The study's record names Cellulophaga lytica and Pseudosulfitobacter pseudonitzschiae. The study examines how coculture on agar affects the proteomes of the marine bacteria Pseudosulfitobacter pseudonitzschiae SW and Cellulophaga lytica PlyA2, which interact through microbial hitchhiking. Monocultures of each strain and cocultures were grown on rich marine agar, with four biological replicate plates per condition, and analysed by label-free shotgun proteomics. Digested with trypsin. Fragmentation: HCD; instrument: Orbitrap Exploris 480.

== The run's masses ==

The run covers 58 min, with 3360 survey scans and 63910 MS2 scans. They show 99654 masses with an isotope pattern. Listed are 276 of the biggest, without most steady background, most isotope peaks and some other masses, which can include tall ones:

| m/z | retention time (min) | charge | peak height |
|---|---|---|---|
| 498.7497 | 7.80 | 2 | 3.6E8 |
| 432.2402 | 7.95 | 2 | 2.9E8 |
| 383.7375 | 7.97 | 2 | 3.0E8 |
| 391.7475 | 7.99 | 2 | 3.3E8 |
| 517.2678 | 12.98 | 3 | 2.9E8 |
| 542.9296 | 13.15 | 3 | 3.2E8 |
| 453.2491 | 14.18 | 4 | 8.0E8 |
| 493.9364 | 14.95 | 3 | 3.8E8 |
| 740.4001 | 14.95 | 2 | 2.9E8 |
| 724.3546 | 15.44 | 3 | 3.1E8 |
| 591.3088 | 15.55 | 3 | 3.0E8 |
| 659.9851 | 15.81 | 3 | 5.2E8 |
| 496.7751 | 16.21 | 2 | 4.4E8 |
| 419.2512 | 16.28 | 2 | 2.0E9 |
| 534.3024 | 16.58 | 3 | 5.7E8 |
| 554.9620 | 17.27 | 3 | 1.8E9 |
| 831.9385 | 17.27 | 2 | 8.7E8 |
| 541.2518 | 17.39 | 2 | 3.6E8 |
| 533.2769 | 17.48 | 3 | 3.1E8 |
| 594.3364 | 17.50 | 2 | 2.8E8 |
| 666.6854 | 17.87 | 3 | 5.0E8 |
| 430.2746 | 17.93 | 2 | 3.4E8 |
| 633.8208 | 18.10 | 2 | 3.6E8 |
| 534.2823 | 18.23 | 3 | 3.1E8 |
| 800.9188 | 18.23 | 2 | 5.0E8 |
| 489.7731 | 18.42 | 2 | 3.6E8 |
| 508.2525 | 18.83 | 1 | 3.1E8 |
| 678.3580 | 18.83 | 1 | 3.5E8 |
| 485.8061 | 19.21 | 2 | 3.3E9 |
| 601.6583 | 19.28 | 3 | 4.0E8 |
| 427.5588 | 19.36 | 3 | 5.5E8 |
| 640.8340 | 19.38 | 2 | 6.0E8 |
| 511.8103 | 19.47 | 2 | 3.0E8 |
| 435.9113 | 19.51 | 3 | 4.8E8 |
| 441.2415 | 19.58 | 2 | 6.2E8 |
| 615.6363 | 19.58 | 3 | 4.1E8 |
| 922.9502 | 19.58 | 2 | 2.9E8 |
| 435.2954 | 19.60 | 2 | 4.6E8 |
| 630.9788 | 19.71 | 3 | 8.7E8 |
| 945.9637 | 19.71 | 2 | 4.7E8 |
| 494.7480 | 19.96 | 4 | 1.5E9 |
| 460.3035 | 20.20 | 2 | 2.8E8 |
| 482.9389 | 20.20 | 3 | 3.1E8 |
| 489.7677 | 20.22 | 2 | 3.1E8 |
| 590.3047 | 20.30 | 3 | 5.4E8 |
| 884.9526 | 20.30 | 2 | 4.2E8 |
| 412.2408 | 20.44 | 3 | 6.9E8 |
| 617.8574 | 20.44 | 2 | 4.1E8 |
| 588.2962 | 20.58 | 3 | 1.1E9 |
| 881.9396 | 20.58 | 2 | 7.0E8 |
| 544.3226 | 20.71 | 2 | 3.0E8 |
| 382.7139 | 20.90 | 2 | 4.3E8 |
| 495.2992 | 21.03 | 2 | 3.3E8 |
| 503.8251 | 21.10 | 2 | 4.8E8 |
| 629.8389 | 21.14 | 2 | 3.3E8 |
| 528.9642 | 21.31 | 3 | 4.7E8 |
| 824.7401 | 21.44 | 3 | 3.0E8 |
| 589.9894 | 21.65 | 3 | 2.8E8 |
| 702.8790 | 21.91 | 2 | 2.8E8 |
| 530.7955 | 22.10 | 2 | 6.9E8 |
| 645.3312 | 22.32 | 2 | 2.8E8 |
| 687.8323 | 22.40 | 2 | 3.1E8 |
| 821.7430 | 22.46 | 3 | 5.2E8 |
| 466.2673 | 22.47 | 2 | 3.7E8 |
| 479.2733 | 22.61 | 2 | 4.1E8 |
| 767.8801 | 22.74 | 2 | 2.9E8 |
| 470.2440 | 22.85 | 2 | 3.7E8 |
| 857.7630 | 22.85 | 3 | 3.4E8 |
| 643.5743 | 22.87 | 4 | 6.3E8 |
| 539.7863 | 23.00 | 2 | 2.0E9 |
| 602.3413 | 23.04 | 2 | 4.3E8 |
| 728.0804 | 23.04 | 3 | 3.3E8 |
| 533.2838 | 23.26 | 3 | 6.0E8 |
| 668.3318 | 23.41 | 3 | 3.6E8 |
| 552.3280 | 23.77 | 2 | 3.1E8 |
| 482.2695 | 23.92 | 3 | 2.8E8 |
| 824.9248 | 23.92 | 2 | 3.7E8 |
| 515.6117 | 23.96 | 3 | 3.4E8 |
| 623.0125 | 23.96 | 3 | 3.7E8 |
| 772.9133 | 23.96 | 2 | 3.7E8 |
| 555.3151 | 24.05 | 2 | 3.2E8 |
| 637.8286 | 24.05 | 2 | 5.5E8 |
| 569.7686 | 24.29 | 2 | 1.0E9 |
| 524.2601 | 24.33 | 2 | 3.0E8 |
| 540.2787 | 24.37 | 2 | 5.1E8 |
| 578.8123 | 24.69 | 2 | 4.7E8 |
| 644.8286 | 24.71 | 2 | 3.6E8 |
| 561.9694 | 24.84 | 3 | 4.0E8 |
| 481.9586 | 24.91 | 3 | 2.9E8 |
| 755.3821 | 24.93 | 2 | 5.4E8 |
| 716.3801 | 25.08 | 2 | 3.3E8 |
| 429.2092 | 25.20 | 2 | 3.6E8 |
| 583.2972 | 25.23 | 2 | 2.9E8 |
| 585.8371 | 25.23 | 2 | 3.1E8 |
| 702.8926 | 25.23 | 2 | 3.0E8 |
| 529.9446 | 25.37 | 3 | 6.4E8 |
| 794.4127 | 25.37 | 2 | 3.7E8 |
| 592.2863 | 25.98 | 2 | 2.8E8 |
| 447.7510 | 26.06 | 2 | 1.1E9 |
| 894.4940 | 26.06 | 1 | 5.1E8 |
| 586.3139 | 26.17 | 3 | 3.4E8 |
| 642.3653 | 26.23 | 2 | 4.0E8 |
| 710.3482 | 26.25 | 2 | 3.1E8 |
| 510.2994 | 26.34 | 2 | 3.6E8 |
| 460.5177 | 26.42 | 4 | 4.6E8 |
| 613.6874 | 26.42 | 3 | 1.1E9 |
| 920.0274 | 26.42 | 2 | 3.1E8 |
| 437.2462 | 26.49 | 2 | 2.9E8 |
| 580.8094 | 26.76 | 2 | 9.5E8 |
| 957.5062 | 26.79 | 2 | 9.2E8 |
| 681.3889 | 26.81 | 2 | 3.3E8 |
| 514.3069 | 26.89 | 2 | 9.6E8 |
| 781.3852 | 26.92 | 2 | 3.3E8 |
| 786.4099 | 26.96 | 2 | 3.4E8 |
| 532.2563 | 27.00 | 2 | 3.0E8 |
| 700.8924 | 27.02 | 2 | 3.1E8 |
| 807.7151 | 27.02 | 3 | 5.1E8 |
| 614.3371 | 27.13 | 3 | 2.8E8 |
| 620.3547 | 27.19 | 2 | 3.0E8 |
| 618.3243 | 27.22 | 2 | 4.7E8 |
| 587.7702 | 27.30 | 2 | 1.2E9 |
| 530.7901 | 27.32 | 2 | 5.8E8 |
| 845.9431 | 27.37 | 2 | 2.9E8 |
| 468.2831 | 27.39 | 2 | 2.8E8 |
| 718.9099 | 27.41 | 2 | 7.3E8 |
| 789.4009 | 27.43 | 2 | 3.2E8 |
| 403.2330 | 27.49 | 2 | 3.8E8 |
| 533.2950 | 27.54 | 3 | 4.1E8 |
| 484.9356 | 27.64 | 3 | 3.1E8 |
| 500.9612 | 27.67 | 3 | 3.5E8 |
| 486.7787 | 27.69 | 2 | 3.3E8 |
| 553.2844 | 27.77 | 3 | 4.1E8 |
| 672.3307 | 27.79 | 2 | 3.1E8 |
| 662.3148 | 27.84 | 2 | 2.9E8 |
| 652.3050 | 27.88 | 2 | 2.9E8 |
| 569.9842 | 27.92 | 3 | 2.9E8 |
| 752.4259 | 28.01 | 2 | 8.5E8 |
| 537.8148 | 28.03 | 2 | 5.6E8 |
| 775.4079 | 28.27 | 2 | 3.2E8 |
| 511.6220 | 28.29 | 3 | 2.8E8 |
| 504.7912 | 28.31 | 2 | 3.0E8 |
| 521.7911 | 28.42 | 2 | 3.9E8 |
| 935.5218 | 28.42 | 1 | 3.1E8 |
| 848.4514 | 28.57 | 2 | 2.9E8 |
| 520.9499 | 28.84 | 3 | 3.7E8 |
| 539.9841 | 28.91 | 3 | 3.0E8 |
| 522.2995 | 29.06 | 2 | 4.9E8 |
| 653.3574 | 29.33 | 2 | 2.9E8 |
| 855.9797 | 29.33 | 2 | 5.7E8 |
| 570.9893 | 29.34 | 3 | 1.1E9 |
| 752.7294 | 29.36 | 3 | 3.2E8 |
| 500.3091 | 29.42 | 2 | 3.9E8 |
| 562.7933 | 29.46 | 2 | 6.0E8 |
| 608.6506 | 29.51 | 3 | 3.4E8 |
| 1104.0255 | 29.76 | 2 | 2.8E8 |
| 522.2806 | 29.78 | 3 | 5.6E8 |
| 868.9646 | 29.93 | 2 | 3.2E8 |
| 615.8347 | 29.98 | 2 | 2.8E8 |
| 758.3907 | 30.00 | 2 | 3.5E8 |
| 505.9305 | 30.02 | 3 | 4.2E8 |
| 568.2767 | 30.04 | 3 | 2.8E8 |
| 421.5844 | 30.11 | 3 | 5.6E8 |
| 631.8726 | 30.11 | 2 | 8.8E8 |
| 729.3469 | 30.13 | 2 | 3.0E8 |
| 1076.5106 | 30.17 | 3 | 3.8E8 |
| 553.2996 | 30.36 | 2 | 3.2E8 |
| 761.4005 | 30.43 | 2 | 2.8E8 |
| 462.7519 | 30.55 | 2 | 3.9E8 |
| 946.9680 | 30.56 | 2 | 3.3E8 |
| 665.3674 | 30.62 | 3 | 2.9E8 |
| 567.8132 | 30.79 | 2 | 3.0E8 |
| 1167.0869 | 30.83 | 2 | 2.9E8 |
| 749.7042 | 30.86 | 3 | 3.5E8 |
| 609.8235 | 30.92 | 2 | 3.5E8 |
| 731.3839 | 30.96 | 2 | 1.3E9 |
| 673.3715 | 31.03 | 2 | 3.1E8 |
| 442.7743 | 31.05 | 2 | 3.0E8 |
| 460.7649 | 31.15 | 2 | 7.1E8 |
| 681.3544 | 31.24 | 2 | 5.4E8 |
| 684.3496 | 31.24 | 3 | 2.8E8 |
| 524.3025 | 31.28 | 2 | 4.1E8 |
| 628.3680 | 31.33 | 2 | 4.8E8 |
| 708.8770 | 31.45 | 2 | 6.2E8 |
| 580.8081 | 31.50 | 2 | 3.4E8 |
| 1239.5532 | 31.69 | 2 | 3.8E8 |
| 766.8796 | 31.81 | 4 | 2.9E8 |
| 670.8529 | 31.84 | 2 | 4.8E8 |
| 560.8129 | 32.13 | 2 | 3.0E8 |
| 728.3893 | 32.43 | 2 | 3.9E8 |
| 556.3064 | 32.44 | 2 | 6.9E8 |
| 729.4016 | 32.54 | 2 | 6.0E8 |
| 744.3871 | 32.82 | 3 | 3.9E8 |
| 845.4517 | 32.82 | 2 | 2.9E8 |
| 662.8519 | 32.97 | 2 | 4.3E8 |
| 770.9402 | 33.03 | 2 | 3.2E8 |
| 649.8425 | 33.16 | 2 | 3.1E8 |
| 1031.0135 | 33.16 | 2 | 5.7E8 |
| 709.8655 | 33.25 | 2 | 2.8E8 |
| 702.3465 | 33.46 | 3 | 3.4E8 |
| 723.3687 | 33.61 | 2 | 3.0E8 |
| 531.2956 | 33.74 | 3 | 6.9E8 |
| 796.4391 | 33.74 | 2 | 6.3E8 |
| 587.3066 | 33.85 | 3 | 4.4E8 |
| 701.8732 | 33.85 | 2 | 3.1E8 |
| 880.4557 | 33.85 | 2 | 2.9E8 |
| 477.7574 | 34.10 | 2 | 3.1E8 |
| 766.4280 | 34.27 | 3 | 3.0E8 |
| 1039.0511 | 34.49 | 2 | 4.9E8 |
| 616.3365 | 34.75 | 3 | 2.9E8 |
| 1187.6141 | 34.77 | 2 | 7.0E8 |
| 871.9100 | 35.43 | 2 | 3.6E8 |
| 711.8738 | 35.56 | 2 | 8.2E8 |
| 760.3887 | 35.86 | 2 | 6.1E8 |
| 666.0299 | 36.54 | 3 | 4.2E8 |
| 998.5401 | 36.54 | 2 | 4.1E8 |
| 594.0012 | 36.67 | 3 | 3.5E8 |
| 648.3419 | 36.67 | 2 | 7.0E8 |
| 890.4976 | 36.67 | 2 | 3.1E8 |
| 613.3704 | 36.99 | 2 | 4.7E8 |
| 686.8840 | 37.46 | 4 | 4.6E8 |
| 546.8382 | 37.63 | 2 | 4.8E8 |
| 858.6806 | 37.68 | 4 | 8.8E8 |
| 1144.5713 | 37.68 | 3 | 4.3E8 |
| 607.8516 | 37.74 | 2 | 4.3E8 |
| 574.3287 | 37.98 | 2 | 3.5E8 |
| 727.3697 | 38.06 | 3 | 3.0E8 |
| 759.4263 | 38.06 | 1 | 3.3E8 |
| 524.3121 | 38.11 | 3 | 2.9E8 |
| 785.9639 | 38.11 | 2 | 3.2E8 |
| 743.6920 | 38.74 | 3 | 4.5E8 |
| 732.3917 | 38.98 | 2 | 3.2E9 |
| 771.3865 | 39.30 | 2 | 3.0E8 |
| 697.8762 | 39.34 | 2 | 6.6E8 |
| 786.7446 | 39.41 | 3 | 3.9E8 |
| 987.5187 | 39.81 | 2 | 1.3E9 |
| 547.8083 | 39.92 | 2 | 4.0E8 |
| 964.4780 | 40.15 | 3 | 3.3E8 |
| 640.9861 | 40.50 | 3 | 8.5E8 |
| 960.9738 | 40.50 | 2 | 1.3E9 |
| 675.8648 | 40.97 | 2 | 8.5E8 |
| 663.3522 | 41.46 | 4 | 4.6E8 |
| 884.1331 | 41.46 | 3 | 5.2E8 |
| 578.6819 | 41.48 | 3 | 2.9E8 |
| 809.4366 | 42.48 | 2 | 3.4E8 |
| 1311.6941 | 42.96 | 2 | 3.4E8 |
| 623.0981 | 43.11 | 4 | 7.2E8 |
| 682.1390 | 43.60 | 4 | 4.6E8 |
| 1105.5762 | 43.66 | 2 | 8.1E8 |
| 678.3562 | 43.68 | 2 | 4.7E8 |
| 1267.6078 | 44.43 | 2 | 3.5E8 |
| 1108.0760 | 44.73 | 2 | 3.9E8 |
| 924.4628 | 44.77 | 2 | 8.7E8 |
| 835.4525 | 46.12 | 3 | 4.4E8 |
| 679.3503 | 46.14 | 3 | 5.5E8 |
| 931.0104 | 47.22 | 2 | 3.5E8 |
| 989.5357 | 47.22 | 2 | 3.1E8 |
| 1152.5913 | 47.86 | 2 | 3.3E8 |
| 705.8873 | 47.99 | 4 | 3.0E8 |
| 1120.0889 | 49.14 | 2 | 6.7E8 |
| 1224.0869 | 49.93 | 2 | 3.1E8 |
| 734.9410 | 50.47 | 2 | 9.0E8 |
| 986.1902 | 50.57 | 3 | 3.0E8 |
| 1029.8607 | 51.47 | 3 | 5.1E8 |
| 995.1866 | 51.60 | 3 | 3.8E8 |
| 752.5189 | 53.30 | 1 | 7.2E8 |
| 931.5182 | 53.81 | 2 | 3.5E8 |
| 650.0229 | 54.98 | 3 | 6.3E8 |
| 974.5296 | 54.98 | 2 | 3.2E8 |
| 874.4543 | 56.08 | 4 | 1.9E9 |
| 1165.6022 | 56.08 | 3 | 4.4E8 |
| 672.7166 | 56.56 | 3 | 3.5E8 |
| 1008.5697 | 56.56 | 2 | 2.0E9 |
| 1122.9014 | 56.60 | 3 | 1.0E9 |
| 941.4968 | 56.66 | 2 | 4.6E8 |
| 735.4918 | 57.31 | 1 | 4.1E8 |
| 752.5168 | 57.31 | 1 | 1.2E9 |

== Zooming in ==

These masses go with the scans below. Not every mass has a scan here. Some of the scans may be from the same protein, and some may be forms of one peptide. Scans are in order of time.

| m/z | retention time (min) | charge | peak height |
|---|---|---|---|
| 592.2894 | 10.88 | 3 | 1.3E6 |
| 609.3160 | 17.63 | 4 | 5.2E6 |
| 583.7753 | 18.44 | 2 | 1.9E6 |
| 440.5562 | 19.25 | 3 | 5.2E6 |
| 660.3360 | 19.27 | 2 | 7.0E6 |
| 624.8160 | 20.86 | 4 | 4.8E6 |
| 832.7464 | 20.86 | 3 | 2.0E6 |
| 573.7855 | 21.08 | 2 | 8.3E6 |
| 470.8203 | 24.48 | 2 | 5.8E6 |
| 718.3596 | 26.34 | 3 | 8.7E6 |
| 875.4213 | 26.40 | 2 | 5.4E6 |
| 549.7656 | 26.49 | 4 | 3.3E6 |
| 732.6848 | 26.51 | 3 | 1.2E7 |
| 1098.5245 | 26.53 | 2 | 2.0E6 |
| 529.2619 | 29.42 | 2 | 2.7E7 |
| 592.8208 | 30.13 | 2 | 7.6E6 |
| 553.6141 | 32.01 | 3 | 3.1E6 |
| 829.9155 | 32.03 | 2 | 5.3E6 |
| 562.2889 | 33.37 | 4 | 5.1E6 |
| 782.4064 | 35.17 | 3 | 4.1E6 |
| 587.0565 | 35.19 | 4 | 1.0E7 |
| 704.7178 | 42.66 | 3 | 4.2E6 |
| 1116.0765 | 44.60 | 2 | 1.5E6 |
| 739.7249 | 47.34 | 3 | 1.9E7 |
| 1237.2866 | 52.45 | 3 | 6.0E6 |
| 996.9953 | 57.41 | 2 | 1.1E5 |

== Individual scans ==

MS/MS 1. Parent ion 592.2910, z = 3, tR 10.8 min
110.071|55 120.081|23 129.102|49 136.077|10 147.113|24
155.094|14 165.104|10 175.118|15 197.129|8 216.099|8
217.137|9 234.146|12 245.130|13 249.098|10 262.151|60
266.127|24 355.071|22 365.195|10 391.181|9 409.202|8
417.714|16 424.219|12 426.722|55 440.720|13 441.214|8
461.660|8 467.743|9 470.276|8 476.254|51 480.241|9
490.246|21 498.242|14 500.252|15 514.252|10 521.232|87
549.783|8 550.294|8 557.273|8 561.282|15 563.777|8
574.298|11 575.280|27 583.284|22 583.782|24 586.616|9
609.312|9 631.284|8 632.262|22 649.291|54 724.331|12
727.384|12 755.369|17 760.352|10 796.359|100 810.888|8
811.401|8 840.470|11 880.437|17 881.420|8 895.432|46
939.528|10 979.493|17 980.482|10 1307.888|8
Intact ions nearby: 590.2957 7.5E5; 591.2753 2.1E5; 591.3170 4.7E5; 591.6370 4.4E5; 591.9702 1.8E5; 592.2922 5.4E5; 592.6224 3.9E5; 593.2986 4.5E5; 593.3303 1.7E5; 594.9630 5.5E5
Possible peptides:
#1 HQSQKDGVVFQGSDSR	near certain
Fragment ions: y7 at 796.36, y5 at 521.23, y2 at 262.15, H immonium at 110.07, y6 at 649.29, y8 at 895.43, y11++ at 583.78, b2 at 266.13, F immonium at 120.08, y6-NH3 at 632.26, b9++ at 490.25, b8 at 880.44, y14++ at 755.37, b9 at 979.49, y1 at 175.12, b8++ at 440.72, b6 at 724.33, b2-NH3 at 249.10, b5 at 609.31, prec-NH3+++ at 586.62, b7++ at 391.18, b10++ at 563.78, y6-H2O at 631.28, int QS at 216.10, y15-NH3++ at 810.89

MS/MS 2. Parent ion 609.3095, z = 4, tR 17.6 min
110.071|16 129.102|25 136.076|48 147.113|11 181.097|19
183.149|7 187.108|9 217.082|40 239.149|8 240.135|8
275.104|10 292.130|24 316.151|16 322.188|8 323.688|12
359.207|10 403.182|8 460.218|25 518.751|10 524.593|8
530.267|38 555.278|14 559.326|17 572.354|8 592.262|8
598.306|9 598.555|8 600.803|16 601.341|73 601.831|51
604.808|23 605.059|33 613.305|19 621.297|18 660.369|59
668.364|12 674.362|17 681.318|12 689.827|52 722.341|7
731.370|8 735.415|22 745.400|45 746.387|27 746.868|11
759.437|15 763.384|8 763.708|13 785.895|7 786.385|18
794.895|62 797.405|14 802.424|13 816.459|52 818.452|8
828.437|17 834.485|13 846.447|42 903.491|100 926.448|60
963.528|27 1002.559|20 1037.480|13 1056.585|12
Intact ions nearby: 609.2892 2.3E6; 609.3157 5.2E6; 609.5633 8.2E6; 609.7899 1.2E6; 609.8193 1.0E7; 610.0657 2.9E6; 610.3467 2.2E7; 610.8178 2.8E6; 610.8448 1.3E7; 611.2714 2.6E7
Possible peptides: none found

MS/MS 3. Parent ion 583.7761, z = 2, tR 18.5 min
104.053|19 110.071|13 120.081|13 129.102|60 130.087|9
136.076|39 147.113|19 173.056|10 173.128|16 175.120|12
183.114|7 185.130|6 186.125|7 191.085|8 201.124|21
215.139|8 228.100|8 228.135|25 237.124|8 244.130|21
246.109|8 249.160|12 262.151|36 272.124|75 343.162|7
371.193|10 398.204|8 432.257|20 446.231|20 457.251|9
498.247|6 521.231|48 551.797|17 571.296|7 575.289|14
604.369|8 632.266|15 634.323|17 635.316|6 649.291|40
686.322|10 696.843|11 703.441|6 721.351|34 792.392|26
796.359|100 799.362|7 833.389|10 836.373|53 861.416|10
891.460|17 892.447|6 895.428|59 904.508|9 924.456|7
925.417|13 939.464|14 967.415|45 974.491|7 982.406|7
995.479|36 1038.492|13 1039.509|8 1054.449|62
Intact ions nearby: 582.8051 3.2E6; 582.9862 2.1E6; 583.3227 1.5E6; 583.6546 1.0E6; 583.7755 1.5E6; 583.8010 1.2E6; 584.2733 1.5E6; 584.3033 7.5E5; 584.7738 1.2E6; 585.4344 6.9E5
Relative to scan 1, this peptide measures about 608.31 Da lighter. The peaks in common include scan 1's y1, y2, y5, y6, y7 and y8. Moved by the same mass: scan 1's b8 to 272.12 (b3 here).
Possible peptides:
#1 DGVVFQGSDSR	near certain
Fragment ions: y7 at 796.36, b3 at 272.12, y8 at 895.43, y5 at 521.23, y6 at 649.29, y2 at 262.15, a3 at 244.13, y6-NH3 at 632.27, F immonium at 120.08, y1 at 175.12, b7-NH3 at 686.32, b2 at 173.06, b4 at 371.19

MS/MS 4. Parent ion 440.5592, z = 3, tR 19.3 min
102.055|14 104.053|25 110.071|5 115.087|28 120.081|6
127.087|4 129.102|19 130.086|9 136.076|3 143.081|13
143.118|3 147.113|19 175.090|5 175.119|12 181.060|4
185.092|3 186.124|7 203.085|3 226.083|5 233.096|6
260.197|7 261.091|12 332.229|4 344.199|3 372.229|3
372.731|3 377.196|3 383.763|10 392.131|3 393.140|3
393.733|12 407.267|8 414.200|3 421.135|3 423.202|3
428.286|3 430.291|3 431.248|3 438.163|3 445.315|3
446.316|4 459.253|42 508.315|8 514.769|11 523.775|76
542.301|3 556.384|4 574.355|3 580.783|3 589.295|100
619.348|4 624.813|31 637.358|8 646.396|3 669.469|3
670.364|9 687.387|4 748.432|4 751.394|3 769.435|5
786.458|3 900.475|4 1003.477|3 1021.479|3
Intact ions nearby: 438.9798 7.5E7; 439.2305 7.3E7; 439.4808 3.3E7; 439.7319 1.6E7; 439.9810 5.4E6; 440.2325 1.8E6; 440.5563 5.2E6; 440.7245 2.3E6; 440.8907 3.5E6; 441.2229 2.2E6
Possible peptides:
#1 AAMEMVQEVRR	near certain
Fragment ions: y9++ at 589.30, y8++ at 523.78, y7++ at 459.25, y10++ at 624.81, a2 at 115.09, M immonium at 104.05, E immonium at 102.06, b2 at 143.08, int ME at 261.09, y6++ at 393.73, y1 at 175.12, y8-H2O++ at 514.77, y5-NH3 at 670.36, int ME-CO at 233.10, y6-NH3 at 769.44, int AM-CO at 175.09, y5 at 687.39, y7-NH3 at 900.48, y6 at 786.46, y5++ at 344.20, int MEM at 392.13, y4-NH3 at 542.30, y9-NH3++ at 580.78, y3 at 430.29, int AM at 203.09

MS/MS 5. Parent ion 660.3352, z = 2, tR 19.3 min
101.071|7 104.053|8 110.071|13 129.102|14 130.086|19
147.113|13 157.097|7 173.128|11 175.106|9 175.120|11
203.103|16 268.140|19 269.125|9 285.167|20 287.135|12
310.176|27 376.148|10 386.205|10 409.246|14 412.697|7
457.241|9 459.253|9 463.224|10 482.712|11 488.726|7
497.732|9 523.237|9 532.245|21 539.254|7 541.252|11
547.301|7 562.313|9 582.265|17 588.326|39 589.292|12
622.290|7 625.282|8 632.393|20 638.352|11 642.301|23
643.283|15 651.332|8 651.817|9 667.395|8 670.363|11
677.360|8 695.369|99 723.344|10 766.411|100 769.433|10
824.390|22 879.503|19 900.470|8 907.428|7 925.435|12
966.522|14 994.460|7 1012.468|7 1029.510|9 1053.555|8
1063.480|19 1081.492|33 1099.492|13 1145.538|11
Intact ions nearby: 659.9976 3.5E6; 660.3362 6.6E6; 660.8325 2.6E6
The same neutral mass as scan 4, in a different charge state and at about the same time. The peaks in common include scan 4's y1, y7++ and y9++.
Possible peptides:
#1 AAMEMVQEVRR	very likely
Fragment ions: y9++ at 589.29, y1 at 175.12, y5-NH3 at 670.36, b10 at 1145.54, y6-NH3 at 769.43, y7++ at 459.25, y8-NH3 at 1029.51, prec-NH3++ at 651.82, prec-H2O++ at 651.33, y7-NH3 at 900.47, M immonium at 104.05, Q immonium at 101.07

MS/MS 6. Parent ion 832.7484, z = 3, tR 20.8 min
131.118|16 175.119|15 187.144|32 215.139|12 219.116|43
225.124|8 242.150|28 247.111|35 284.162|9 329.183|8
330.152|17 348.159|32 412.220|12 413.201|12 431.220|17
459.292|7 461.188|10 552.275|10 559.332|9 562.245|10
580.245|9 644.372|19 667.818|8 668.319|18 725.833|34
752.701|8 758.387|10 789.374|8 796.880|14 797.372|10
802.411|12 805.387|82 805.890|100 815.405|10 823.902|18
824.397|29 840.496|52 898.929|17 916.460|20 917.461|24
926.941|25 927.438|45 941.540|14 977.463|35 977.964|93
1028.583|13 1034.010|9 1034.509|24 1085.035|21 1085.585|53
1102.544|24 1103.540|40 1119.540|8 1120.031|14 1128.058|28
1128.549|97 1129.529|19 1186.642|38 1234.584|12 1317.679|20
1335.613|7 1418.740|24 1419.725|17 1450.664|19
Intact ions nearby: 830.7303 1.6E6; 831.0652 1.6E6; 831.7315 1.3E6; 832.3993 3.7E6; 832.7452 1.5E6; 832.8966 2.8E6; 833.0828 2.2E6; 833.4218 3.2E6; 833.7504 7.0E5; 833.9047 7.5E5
Possible peptides:
#1 LQSTITGWPGGKPNADDSNRPER	very likely
Fragment ions: y15++ iso1 at 805.89, y15++ at 805.39, y17++ iso1 at 927.44, y18++ at 977.46, y21++ at 1128.06, b2 at 242.15, y17++ at 926.94, b6 at 644.37, b14-H2O at 1419.73, y1 at 175.12, y15-NH3++ at 796.88, b4-H2O at 412.22, b4-NH3 at 413.20, y6 at 758.39, y19++ at 1034.01, b2-NH3 at 225.12, b3 at 329.18, y21-NH3++ at 1119.54
Probably mixed in: M[+15.9949]VTMTGSTPVGQQIAK, charge 2, m/z 832.92; its peaks: b2 at 247.11, b3 at 348.16, y4 at 459.29, b5 at 580.25, y8 at 840.50, y9 at 941.54, y12 at 1186.64, y13 at 1317.68, y14 at 1418.74

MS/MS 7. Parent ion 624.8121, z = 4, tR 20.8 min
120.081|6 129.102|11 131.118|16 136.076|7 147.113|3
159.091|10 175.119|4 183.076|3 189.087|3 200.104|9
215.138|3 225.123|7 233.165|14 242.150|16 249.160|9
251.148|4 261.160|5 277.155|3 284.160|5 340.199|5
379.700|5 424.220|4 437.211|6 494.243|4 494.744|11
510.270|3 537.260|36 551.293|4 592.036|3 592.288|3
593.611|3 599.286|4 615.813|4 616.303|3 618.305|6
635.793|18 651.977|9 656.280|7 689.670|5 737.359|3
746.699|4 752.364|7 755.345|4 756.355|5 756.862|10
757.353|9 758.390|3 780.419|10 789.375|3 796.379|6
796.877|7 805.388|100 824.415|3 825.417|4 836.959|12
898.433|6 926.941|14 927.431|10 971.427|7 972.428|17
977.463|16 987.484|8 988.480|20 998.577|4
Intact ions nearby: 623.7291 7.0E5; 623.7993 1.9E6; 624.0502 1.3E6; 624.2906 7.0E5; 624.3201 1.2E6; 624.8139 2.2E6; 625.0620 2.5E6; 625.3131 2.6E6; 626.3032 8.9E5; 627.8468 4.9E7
The same neutral mass as scan 6, at another charge and at about the same time. Recurring here: scan 6's b2, y1, y6, y15++, y17++ and y18++.
Possible peptides:
#1 LQSTITGWPGGKPNADDSNRPER	near certain
Fragment ions: y15++ at 805.39, y15+++ at 537.26, y11++ at 635.79, y18++ at 977.46, b2 at 242.15, y17++ at 926.94, y14++ at 756.86, W immonium at 159.09, y18+++ at 651.98, y15-NH3++ at 796.88, b2-NH3 at 225.12, y8-NH3 at 971.43, y21+++ at 752.36, y16++ at 898.43, y7++ at 437.21, y15-H2O++ at 796.38, y6++ at 379.70, int KPN at 340.20, y19+++ at 689.67, int PGGKPN at 551.29, y16+++ at 599.29, y1 at 175.12, int TI at 215.14, y6 at 758.39, int ST at 189.09

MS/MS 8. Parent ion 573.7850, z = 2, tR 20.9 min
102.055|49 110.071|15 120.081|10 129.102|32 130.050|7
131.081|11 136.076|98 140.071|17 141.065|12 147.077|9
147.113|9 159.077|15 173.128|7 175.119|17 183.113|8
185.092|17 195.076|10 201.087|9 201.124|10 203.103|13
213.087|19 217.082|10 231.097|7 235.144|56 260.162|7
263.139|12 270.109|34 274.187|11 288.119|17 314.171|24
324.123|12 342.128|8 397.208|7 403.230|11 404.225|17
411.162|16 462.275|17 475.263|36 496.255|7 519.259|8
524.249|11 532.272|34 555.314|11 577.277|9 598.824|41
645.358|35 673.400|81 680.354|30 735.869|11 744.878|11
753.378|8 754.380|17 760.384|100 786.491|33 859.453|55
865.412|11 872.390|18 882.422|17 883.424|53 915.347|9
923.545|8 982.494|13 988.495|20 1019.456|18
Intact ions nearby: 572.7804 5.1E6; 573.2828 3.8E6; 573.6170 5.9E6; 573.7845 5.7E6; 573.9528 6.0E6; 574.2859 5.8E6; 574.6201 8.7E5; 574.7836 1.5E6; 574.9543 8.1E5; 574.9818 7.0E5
Possible peptides:
#1 ASEVDIEEVR	near certain
Fragment ions: y6 at 760.38, y7 at 859.45, E immonium at 102.06, y5 at 645.36, b3-H2O at 270.11, y4 at 532.27, y8 at 988.50, b3 at 288.12, y1 at 175.12, b2 at 159.08, b2-H2O at 141.07, y2 at 274.19, a2 at 131.08, y3 at 403.23

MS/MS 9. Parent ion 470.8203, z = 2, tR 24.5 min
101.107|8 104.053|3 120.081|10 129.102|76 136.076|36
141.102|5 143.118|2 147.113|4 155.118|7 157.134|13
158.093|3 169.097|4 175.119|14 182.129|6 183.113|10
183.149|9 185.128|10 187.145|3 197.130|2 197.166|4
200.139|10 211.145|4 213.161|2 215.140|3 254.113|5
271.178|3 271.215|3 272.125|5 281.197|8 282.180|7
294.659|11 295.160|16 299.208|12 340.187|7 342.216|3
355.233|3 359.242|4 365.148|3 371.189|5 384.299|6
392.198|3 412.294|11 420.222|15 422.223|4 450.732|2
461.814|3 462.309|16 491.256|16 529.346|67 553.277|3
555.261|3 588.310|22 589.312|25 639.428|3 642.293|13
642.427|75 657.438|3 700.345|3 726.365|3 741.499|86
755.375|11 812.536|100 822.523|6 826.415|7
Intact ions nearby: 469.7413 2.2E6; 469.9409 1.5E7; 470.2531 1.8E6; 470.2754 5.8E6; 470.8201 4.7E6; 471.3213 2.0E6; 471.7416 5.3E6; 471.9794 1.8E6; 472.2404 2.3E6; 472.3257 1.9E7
Possible peptides:
#1 KAVLGLALR	near certain
Fragment ions: y8 at 812.54, y7 at 741.50, y6 at 642.43, y5 at 529.35, prec-NH3++ at 462.31, y1 at 175.12, int LA-CO at 157.13, b3 at 299.21, b4 at 412.29, int LA at 185.13, b2 at 200.14, b2-NH3 at 183.11, a1 at 101.11, b3-H2O at 281.20, b3-NH3 at 282.18, a4 at 384.30, b2-H2O at 182.13, y3 at 359.24, prec-H2O++ at 461.81, y2-NH3 at 271.18, a3 at 271.22, int LGLA at 355.23, y3-NH3 at 342.22, y1-NH3 at 158.09, int VL at 213.16

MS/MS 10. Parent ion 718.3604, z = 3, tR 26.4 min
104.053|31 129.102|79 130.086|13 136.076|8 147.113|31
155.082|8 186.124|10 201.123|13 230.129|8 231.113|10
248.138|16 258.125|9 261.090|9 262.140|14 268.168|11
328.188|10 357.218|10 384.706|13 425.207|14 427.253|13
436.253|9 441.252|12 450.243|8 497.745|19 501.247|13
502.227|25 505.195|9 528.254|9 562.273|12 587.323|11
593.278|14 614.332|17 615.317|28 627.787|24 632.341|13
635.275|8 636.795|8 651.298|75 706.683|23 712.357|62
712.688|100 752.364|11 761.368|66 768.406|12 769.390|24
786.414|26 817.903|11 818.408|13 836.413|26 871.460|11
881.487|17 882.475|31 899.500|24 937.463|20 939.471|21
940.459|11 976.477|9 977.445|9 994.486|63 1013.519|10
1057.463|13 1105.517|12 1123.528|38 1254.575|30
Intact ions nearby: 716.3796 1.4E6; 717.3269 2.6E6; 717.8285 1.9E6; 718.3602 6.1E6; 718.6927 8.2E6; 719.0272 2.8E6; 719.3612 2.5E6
Possible peptides:
#1 QFKDIPGIMEGTGKPEYDK	near certain
Fragment ions: prec-NH3+++ at 712.69, y1-H2O at 129.10, y5 at 651.30, y14++ at 761.37, y9 at 994.49, prec-H2O+++ at 712.36, y10 at 1123.53, M immonium at 104.05, y1 at 147.11, b8-NH3 at 882.48, y11 at 1254.58, b5-NH3 at 615.32, y7 at 836.41, b7 at 786.41, b4-NH3 at 502.23, y11++ at 627.79, b7-NH3 at 769.39, b8 at 899.50, y17++ at 939.47, y8 at 937.46, y9++ at 497.75, b5-H2O at 614.33, b8-H2O at 881.49, a2 at 248.14, y3 at 425.21, y2 at 262.14, b4-H2O at 501.25, b7-H2O++ at 384.71, y1-NH3 at 130.09, b5 at 632.34, y7-H2O at 818.41, y10-H2O at 1105.52, b8-H2O++ at 441.25, b7-H2O at 768.41, y10++ at 562.27, int IPG at 268.17, y14-H2O++ at 752.36, y15++ at 817.90, b9-NH3 at 1013.52, int GK at 186.12, int ME at 261.09, int PEYD at 505.20, b2-H2O at 258.13, y9-H2O at 976.48, int PG at 155.08, Y immonium at 136.08

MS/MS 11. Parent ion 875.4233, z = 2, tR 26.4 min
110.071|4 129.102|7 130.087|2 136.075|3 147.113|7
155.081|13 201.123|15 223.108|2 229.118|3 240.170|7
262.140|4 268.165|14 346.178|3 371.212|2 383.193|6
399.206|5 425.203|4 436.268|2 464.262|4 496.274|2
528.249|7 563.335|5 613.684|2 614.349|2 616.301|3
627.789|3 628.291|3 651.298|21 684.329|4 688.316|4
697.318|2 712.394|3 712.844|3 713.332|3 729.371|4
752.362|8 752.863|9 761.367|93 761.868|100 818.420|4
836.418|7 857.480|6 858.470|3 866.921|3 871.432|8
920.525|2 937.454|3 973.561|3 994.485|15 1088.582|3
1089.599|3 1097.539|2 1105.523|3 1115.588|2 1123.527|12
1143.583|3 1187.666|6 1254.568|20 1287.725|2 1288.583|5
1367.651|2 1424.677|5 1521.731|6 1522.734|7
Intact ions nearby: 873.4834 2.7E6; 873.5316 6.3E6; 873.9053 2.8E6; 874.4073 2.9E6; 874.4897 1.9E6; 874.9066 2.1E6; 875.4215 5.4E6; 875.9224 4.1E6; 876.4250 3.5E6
Relative to scan 10, this peptide measures about 403.23 Da lighter. Shared peaks include that scan's y3, y5, y7, y9, y10, y11, y11++ and y14++. Shifted by that mass: that scan's b5 to 229.12 (b2 here), b7 to 383.19 (b4 here), b8 to 496.27 (b5 here).
Possible peptides:
#1 DIPGIMEGTGKPEYDK	near certain
Fragment ions: y14++ iso1 at 761.87, y14++ at 761.37, y5 at 651.30, y11 at 1254.57, y9 at 994.49, a2 at 201.12, int IPG at 268.17, int PG at 155.08, y10 at 1123.53, y14-H2O++ iso1 at 752.86, y14-H2O++ at 752.36, y14 iso1 at 1522.73, int PGIME at 528.25, y7 at 836.42, y1 at 147.11, y1-H2O at 129.10, b4 at 383.19, y14 at 1521.73, int PGIM at 399.21, y13 at 1424.68, y3 at 425.20, y2 at 262.14, y12++ at 684.33, y13++ at 712.84, y11++ iso1 at 628.29, b2 at 229.12, y11++ at 627.79, Y immonium at 136.08, y10-H2O at 1105.52, b5 at 496.27, y1-NH3 at 130.09, y12 at 1367.65

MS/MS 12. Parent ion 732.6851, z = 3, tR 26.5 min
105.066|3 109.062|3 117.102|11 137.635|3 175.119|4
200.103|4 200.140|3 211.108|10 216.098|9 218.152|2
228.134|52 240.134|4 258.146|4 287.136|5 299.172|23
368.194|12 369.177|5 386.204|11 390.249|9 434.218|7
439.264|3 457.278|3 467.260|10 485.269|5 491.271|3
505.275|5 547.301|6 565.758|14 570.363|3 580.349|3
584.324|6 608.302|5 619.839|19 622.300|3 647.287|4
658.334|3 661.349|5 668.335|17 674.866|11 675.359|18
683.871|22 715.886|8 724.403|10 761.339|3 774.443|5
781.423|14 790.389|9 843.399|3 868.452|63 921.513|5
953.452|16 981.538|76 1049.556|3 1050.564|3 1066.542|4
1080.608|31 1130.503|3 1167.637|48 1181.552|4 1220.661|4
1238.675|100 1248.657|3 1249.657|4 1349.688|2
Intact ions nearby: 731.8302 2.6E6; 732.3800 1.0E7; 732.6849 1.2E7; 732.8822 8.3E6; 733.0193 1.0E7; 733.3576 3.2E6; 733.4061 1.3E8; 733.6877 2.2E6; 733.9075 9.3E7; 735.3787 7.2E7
Possible peptides:
#1 AEDRNKETADIYDQLGMAR	very likely
Fragment ions: y6 at 675.36, y8 at 953.45, b10++ at 565.76, y7 at 790.39, y4 at 434.22, y5 at 547.30, y9 at 1066.54, y1 at 175.12, y10 at 1181.55, b11++ at 622.30, b13++ at 761.34, b10 at 1130.50, b7 at 843.40, y6-NH3 at 658.33
Probably mixed in: VQASVLSLYDSKR, charge 2, m/z 733.41; its peaks: b2 at 228.13, b3 at 299.17, b4 at 386.20, y3 at 390.25, b5 at 485.27, y4 at 505.28, y5 at 668.34, y6 at 781.42, y7 at 868.45, y8 at 981.54, y9 at 1080.61, y10 at 1167.64, y11 at 1238.68

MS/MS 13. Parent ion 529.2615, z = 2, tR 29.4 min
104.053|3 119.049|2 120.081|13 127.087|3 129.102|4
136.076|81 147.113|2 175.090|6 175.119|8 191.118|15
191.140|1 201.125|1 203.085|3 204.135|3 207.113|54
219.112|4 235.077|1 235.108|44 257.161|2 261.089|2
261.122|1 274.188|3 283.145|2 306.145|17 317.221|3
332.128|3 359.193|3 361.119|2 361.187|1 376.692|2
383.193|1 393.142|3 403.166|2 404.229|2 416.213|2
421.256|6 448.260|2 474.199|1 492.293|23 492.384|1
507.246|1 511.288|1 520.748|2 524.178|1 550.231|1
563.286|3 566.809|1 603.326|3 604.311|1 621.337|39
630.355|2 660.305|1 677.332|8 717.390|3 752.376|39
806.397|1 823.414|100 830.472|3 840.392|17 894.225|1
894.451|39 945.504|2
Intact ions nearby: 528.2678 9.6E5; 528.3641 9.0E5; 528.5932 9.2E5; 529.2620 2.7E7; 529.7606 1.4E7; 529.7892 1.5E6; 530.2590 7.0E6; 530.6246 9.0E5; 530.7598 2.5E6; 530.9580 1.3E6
Possible peptides:
#1 YAAMEAFVR	near certain
Fragment ions: y7 at 823.41, Y immonium at 136.08, a2 at 207.11, b2 at 235.11, y6 at 752.38, y5 at 621.34, y8 at 894.45, y4 at 492.29, b3 at 306.15, int AF-CO at 191.12, F immonium at 120.08, y1 at 175.12, y3 at 421.26, int AM-CO at 175.09, int AF at 219.11, int AME at 332.13, M immonium at 104.05, int AM at 203.09, y5-H2O at 603.33, y2 at 274.19, y3-NH3 at 404.23, y2-NH3 at 257.16, prec-NH3++ at 520.75, int AAME at 403.17, y6++ at 376.69, int ME at 261.09, y5-NH3 at 604.31
Probably mixed in: IDLSGIDVAR, charge 2, m/z 529.80; its peaks: y6 at 630.36, y7 at 717.39, y8 at 830.47, y9 at 945.50

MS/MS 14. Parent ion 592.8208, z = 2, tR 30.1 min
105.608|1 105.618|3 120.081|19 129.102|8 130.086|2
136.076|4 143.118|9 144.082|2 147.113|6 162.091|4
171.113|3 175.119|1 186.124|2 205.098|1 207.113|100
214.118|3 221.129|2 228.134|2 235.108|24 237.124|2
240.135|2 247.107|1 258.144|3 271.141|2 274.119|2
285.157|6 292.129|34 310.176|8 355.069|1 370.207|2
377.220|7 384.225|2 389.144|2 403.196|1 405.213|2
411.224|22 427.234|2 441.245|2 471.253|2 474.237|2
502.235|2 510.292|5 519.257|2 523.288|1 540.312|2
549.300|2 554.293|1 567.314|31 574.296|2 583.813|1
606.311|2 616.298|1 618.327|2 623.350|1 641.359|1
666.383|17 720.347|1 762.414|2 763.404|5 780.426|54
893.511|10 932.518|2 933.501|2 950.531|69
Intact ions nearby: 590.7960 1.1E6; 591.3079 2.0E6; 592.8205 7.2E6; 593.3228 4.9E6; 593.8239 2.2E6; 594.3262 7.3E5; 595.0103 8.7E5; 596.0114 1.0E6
Possible peptides: none found

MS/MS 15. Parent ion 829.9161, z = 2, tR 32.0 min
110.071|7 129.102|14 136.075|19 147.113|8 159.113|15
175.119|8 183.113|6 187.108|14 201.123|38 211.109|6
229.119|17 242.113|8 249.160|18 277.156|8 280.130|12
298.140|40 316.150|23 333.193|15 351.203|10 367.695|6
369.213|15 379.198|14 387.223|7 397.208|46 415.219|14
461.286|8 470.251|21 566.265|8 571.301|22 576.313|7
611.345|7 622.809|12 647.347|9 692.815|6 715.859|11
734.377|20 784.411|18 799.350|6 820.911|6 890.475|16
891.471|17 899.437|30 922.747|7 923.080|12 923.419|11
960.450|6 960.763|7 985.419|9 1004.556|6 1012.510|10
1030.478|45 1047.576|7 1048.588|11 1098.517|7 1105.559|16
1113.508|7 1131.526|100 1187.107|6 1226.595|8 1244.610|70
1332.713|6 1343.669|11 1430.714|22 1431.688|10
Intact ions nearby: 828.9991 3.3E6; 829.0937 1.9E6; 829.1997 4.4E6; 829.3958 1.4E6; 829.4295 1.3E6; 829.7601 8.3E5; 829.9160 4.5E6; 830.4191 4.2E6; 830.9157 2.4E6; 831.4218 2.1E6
Possible peptides:
#1 EVSVLTMDNVTHWK	near certain
Fragment ions: y9 at 1131.53, y10 at 1244.61, b4-H2O at 397.21, y8 at 1030.48, b3-H2O at 298.14, a2 at 201.12, y7 at 899.44, b3 at 316.15, y12 at 1430.71, y4 at 571.30, y3 at 470.25, y6 at 784.41, b2 at 229.12, int VS-CO at 159.11, y2 at 333.19, int VS at 187.11, y1-H2O at 129.10, b4 at 415.22, y10++ at 622.81, y12++ at 715.86, y11 at 1343.67, y9++ at 566.27, y1 at 147.11, y10-H2O at 1226.60, y9-H2O at 1113.51, b6-H2O at 611.35, a4 at 387.22, H immonium at 110.07, prec-H2O++ at 820.91, b2-H2O at 211.11

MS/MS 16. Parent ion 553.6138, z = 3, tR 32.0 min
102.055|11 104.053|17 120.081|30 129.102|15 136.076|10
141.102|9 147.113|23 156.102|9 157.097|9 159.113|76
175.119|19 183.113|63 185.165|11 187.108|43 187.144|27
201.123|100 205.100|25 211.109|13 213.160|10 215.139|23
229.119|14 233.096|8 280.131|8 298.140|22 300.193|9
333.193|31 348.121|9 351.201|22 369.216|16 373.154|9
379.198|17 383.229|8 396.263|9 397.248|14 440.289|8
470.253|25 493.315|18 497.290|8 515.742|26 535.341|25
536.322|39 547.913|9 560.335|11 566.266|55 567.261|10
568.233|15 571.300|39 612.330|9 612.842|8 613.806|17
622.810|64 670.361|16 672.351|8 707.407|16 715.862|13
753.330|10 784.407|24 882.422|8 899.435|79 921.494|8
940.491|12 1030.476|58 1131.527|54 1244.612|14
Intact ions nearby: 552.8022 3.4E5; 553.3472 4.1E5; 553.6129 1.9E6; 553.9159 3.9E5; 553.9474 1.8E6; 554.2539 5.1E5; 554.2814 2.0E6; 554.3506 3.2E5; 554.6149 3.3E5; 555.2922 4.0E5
Same neutral mass as scan 15, in a different charge state and at about the same time. The peaks in common include that scan's y6, y7, y8, y9, y9++, y10, y10++ and y12++.
Possible peptides:
#1 EVSVLTMDNVTHWK	near certain
Fragment ions: a2 at 201.12, y7 at 899.44, int VS-CO at 159.11, y10++ at 622.81, y8 at 1030.48, y9++ at 566.27, y9 at 1131.53, int VS at 187.11, y4 at 571.30, y2 at 333.19, int LT-CO at 187.14, y8++ at 515.74, int TM-CO at 205.10, y3 at 470.25, y6 at 784.41, y1 at 147.11, int LT at 215.14, b3-H2O at 298.14, M immonium at 104.05, y10-H2O++ at 613.81, y5 at 670.36, y1-H2O at 129.10, y10 at 1244.61, b2 at 229.12, b2-H2O at 211.11, y12++ at 715.86, int VL-CO at 185.17, a1 at 102.06, int VL at 213.16, int SVL at 300.19, int TMD at 348.12, int TM at 233.10, y7-NH3 at 882.42, y11++ at 672.35

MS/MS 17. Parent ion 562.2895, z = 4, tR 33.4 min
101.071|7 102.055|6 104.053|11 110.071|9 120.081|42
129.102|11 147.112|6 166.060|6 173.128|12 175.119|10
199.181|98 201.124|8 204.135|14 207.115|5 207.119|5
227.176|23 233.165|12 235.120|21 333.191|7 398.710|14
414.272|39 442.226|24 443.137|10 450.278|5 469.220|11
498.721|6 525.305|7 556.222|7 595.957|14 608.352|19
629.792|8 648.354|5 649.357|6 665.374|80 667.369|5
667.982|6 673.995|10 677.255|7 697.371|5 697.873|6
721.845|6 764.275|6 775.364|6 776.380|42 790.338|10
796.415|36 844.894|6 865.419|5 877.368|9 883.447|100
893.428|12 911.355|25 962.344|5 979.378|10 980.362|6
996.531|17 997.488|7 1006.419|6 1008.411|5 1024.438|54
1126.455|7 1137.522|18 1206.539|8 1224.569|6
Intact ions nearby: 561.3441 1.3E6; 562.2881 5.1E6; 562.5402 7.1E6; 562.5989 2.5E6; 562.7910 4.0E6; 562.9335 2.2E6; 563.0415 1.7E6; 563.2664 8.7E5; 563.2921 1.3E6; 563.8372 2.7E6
Possible peptides:
#1 LIFSPHPDDDIISMGGTFKR	near certain
Fragment ions: y8 at 883.45, a2 at 199.18, y6 at 665.37, y14++ at 776.38, F immonium at 120.08, y7 at 796.42, y8++ at 442.23, b2 at 227.18, int PH at 235.12, y5 at 608.35, b10 at 1137.52, y9 at 996.53, y7++ at 398.71, y16+++ at 595.96, y16++ at 893.43, int IS-CO at 173.13, M immonium at 104.05, int FSPH at 469.22, y1 at 175.12, y18+++ at 674.00, H immonium at 110.07, int IS at 201.12, int PHPDDD at 677.26, y6++ at 333.19, int PDDDI at 556.22, y3 at 450.28

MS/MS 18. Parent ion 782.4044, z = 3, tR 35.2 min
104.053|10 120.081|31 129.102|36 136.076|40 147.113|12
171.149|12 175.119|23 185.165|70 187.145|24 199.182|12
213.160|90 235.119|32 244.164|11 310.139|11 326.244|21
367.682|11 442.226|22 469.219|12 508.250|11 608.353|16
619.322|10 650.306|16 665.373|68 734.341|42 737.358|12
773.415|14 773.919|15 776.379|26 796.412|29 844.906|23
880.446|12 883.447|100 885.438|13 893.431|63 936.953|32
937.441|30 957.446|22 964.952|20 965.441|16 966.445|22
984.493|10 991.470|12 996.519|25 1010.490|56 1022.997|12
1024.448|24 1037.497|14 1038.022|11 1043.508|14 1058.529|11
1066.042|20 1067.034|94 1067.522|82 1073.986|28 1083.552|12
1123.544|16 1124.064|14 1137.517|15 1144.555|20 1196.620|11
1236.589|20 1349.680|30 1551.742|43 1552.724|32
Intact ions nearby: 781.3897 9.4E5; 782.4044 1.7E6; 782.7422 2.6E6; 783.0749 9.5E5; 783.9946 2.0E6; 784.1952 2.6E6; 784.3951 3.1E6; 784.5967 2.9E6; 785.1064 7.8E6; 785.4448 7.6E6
Compared with scan 17, this peptide measures about 99.06 Da heavier. Shared peaks include scan 17's y5, y6, y7, y8, y8++, y9, y14++ and y16++. Moved by the same mass: that scan's b2 to 326.24 (b3 here), b10 to 1236.59 (b11 here).
Possible peptides:
#1 VLIFSPHPDDDIISMGGTFKR	near certain
Fragment ions: y8 at 883.45, y19++ at 1067.03, b2 at 213.16, a2 at 185.17, y6 at 665.37, y16++ at 893.43, y18++ at 1010.49, y14 at 1551.74, y17++ at 936.95, int PH at 235.12, F immonium at 120.08, b12 at 1349.68, y7 at 796.41, y14++ at 776.38, y9 at 996.52, y1 at 175.12, y15++ at 844.91, y8++ at 442.23, b3 at 326.24, b11 at 1236.59, y5 at 608.35, int FSPH at 469.22, y19-NH3++ at 1058.53, M immonium at 104.05

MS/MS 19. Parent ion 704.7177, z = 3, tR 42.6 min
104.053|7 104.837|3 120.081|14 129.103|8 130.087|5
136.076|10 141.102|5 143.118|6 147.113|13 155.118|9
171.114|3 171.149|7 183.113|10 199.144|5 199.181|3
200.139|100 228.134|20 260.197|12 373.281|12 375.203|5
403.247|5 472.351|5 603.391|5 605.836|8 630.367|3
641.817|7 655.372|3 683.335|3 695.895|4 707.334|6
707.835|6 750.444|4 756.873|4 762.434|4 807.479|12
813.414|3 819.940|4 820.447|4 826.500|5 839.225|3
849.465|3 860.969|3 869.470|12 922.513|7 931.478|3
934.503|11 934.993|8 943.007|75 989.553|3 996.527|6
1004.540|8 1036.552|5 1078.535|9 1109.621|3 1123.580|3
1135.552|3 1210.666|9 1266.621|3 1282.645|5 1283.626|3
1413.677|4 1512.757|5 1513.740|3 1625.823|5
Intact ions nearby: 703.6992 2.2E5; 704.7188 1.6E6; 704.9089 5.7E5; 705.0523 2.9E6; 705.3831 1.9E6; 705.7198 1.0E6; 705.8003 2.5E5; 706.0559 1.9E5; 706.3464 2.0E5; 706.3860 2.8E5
Possible peptides:
#1 NIFVRPVYSNDGFMVLLK	near certain
Fragment ions: a2 at 200.14, y16++ at 943.01, b2 at 228.13, F immonium at 120.08, y1 at 147.11, y7 at 807.48, y3 at 373.28, y15++ at 869.47, y2 at 260.20, y16-NH3++ at 934.50, Y immonium at 136.08, y1-H2O at 129.10, y8 at 922.51, M immonium at 104.05, b3 at 375.20, int FVR at 403.25, y4 at 472.35, y1-NH3 at 130.09, y9 at 1036.55, y5 at 603.39, b7 at 826.50, y14++ iso1 at 820.45, y14++ at 819.94, b8 at 989.55, y10 at 1123.58, b5 at 630.37, y15-NH3++ at 860.97

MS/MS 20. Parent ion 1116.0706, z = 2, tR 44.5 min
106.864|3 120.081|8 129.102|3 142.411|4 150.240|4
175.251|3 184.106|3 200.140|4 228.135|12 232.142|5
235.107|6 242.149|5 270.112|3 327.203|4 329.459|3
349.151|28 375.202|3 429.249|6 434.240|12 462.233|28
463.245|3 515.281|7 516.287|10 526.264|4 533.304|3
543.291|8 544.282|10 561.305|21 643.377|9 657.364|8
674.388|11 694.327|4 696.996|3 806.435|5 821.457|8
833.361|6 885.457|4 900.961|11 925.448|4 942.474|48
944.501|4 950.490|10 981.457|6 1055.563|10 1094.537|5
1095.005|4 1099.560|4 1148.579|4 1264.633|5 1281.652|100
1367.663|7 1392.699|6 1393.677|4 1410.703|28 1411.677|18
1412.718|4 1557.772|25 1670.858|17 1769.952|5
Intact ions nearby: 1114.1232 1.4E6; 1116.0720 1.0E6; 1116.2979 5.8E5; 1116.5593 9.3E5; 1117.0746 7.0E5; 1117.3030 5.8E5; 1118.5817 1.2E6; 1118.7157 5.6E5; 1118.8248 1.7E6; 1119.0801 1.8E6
Possible peptides:
#1 SFNIVLFEPEIPNNTGNIGR	very likely
Fragment ions: y12 at 1281.65, y9 at 942.47, b3 at 349.15, y13 at 1410.70, b4 at 462.23, y14 at 1557.77, b5 at 561.31, y15 at 1670.86, int NI at 228.14, a4 at 434.24, b6 at 674.39, y5 at 516.29, b5-NH3 at 544.28, y10 at 1055.56, b8 at 950.49, b7 at 821.46, b6-NH3 at 657.36, F immonium at 120.08, b5-H2O at 543.29, y13-H2O at 1392.70, b2 at 235.11, y12-NH3 at 1264.63, y2 at 232.14, y16 at 1769.95, int NI-CO at 200.14, int NIV at 327.20, y16++ at 885.46, y9-NH3 at 925.45, y13-NH3 at 1393.68, int FNI at 375.20

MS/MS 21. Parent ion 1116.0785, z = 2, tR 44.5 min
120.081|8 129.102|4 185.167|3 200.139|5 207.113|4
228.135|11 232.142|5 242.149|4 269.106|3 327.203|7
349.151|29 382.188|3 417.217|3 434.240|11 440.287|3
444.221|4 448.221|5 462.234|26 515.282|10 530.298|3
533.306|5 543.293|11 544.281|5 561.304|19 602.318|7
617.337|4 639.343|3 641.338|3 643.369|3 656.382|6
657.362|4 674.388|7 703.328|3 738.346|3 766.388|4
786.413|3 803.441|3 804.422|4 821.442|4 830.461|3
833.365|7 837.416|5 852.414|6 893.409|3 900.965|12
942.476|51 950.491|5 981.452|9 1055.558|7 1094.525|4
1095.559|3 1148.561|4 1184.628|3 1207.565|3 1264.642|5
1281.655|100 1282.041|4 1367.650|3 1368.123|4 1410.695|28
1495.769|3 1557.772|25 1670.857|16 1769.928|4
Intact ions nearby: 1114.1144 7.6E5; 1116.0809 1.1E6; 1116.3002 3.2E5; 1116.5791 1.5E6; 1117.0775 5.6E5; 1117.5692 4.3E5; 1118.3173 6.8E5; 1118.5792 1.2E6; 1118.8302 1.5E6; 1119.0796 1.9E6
Same precursor as scan 20 and at about the same time. The peaks in common include scan 20's y2, y9, y10, y12, y13, y14, y15 and y16.
Possible peptides:
#1 SFNIVLFEPEIPNNTGNIGR	near certain
Fragment ions: y12 at 1281.66, y9 at 942.48, b3 at 349.15, y13 at 1410.70, b4 at 462.23, y14 at 1557.77, b5 at 561.30, y15 at 1670.86, a4 at 434.24, b5-H2O at 543.29, int NI at 228.14, F immonium at 120.08, b6 at 674.39, y10 at 1055.56, int NIV at 327.20, b6-H2O at 656.38, b8 at 950.49, y2 at 232.14, a5 at 533.31, b5-NH3 at 544.28, int NI-CO at 200.14, y12-NH3 at 1264.64, b6-NH3 at 657.36, b4-H2O at 444.22, y16 at 1769.93, a2 at 207.11, b7 at 821.44, b7-NH3 at 804.42, y6 at 617.34, y12++ at 641.34, int NIVL at 440.29, b7-H2O at 803.44

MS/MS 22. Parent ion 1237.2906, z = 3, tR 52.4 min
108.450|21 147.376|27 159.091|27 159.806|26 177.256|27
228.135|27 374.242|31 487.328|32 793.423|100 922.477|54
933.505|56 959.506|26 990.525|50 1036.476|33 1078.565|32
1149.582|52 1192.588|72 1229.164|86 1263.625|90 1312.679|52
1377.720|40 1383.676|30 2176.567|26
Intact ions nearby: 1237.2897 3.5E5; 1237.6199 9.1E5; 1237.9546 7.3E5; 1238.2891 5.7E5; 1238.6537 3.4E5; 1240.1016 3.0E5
Possible peptides:
#1 LNKPVLMLTDADYIENGMSDLLADSGPAYDINIK	toss-up
Fragment ions: y12 at 1263.63, y11 at 1192.59, y8 at 933.51, y9 at 990.53, y4 at 487.33, y3 at 374.24, b2 at 228.14

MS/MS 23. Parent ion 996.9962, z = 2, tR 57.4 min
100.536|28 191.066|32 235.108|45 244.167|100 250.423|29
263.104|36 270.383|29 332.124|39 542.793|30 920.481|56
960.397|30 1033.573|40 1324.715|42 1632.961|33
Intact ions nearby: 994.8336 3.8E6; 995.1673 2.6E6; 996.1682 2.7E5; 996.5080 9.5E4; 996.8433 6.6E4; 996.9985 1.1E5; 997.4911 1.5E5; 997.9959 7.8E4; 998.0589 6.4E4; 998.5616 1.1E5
Possible peptides:
#1 DFSTAFQYIFTEWLPK	very likely
Fragment ions: y2 at 244.17, y7 at 920.48, a2 at 235.11, y10 at 1324.72, y8 at 1033.57, b3-H2O at 332.12, b2 at 263.10, b8 at 960.40

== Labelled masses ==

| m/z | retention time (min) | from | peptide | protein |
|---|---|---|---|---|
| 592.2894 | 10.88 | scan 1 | HQSQKDGVVFQGSDSR | Glucosamine-6-phosphate deaminase (F0RDV5) |
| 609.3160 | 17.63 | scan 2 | unknown | - |
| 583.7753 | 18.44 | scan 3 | DGVVFQGSDSR | Glucosamine-6-phosphate deaminase (F0RDV5) |
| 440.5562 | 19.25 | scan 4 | AAMEMVQEVRR | hppA |
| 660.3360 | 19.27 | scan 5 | AAMEMVQEVRR | hppA |
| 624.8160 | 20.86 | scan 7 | LQSTITGWPGGKPNADDSNRPER | Glucosamine-6-phosphate deaminase (F0RDV5) |
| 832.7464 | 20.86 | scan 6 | LQSTITGWPGGKPNADDSNRPER | Glucosamine-6-phosphate deaminase (F0RDV5) |
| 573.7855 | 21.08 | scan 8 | ASEVDIEEVR | Glucosamine-6-phosphate deaminase (F0RDV5) |
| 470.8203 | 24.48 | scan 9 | KAVLGLALR | Glucosamine-6-phosphate deaminase (F0RDV5) |
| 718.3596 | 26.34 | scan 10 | QFKDIPGIMEGTGKPEYDK | hppA |
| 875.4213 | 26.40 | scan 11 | DIPGIMEGTGKPEYDK | hppA |
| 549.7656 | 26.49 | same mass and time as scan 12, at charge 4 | AEDRNKETADIYDQLGMAR | Glucosamine-6-phosphate deaminase (F0RDV5) |
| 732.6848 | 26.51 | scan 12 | AEDRNKETADIYDQLGMAR | Glucosamine-6-phosphate deaminase (F0RDV5) |
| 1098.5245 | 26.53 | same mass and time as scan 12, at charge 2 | AEDRNKETADIYDQLGMAR | Glucosamine-6-phosphate deaminase (F0RDV5) |
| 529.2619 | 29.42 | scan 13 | YAAMEAFVR | Glucosamine-6-phosphate deaminase (F0RDV5) |
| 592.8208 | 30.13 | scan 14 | unknown | - |
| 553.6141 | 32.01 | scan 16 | EVSVLTMDNVTHWK | Transcription activator effector binding protein (F0RGF3) |
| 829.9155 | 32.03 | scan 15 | EVSVLTMDNVTHWK | Transcription activator effector binding protein (F0RGF3) |
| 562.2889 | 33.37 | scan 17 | LIFSPHPDDDIISMGGTFKR | Glucosamine-6-phosphate deaminase (F0RDV5) |
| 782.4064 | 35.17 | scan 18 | VLIFSPHPDDDIISMGGTFKR | Glucosamine-6-phosphate deaminase (F0RDV5) |
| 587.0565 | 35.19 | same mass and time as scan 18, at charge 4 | VLIFSPHPDDDIISMGGTFKR | Glucosamine-6-phosphate deaminase (F0RDV5) |
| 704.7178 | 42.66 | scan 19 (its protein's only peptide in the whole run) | NIFVRPVYSNDGFMVLLK | Uncharacterized protein (F0RDD7) (rests on one peptide) |
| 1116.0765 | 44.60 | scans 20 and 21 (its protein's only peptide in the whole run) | SFNIVLFEPEIPNNTGNIGR | Putative tRNA (cytidine(34)-2'-O)-methyltransferase (F0RD13) (rests on one peptide) |
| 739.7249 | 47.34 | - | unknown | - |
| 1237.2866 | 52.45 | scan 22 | LNKPVLMLTDADYIENGMSDLLADSGPAYDINIK (uncertain) | Glucosamine-6-phosphate deaminase (F0RDV5), if the peptide is right |
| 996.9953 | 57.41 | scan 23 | DFSTAFQYIFTEWLPK | Transcription activator effector binding protein (F0RGF3) |

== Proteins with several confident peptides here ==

- Scans 1, 3, 6, 7, 8, 9, 12, 13, 17 and 18: 9 peptides of Glucosamine-6-phosphate deaminase (Celly_2044, F0RDV5). These scans cover residues 286-294, 333-355, 363-383, 445-454, 591-606 and 612-639 of its 642 residues. Scan 22 may belong here too.
- Scans 4, 5, 10 and 11: 3 peptides of Putative K(+)-stimulated pyrophosphate-energized sodium pump (hppA, F0RD80). These scans cover residues 555-584 of its 811 residues.
- Scans 15, 16 and 23: 2 peptides of Transcription activator effector binding protein (Celly_2324, F0RGF3). These scans cover residues 25-38 and 115-130 of its 169 residues.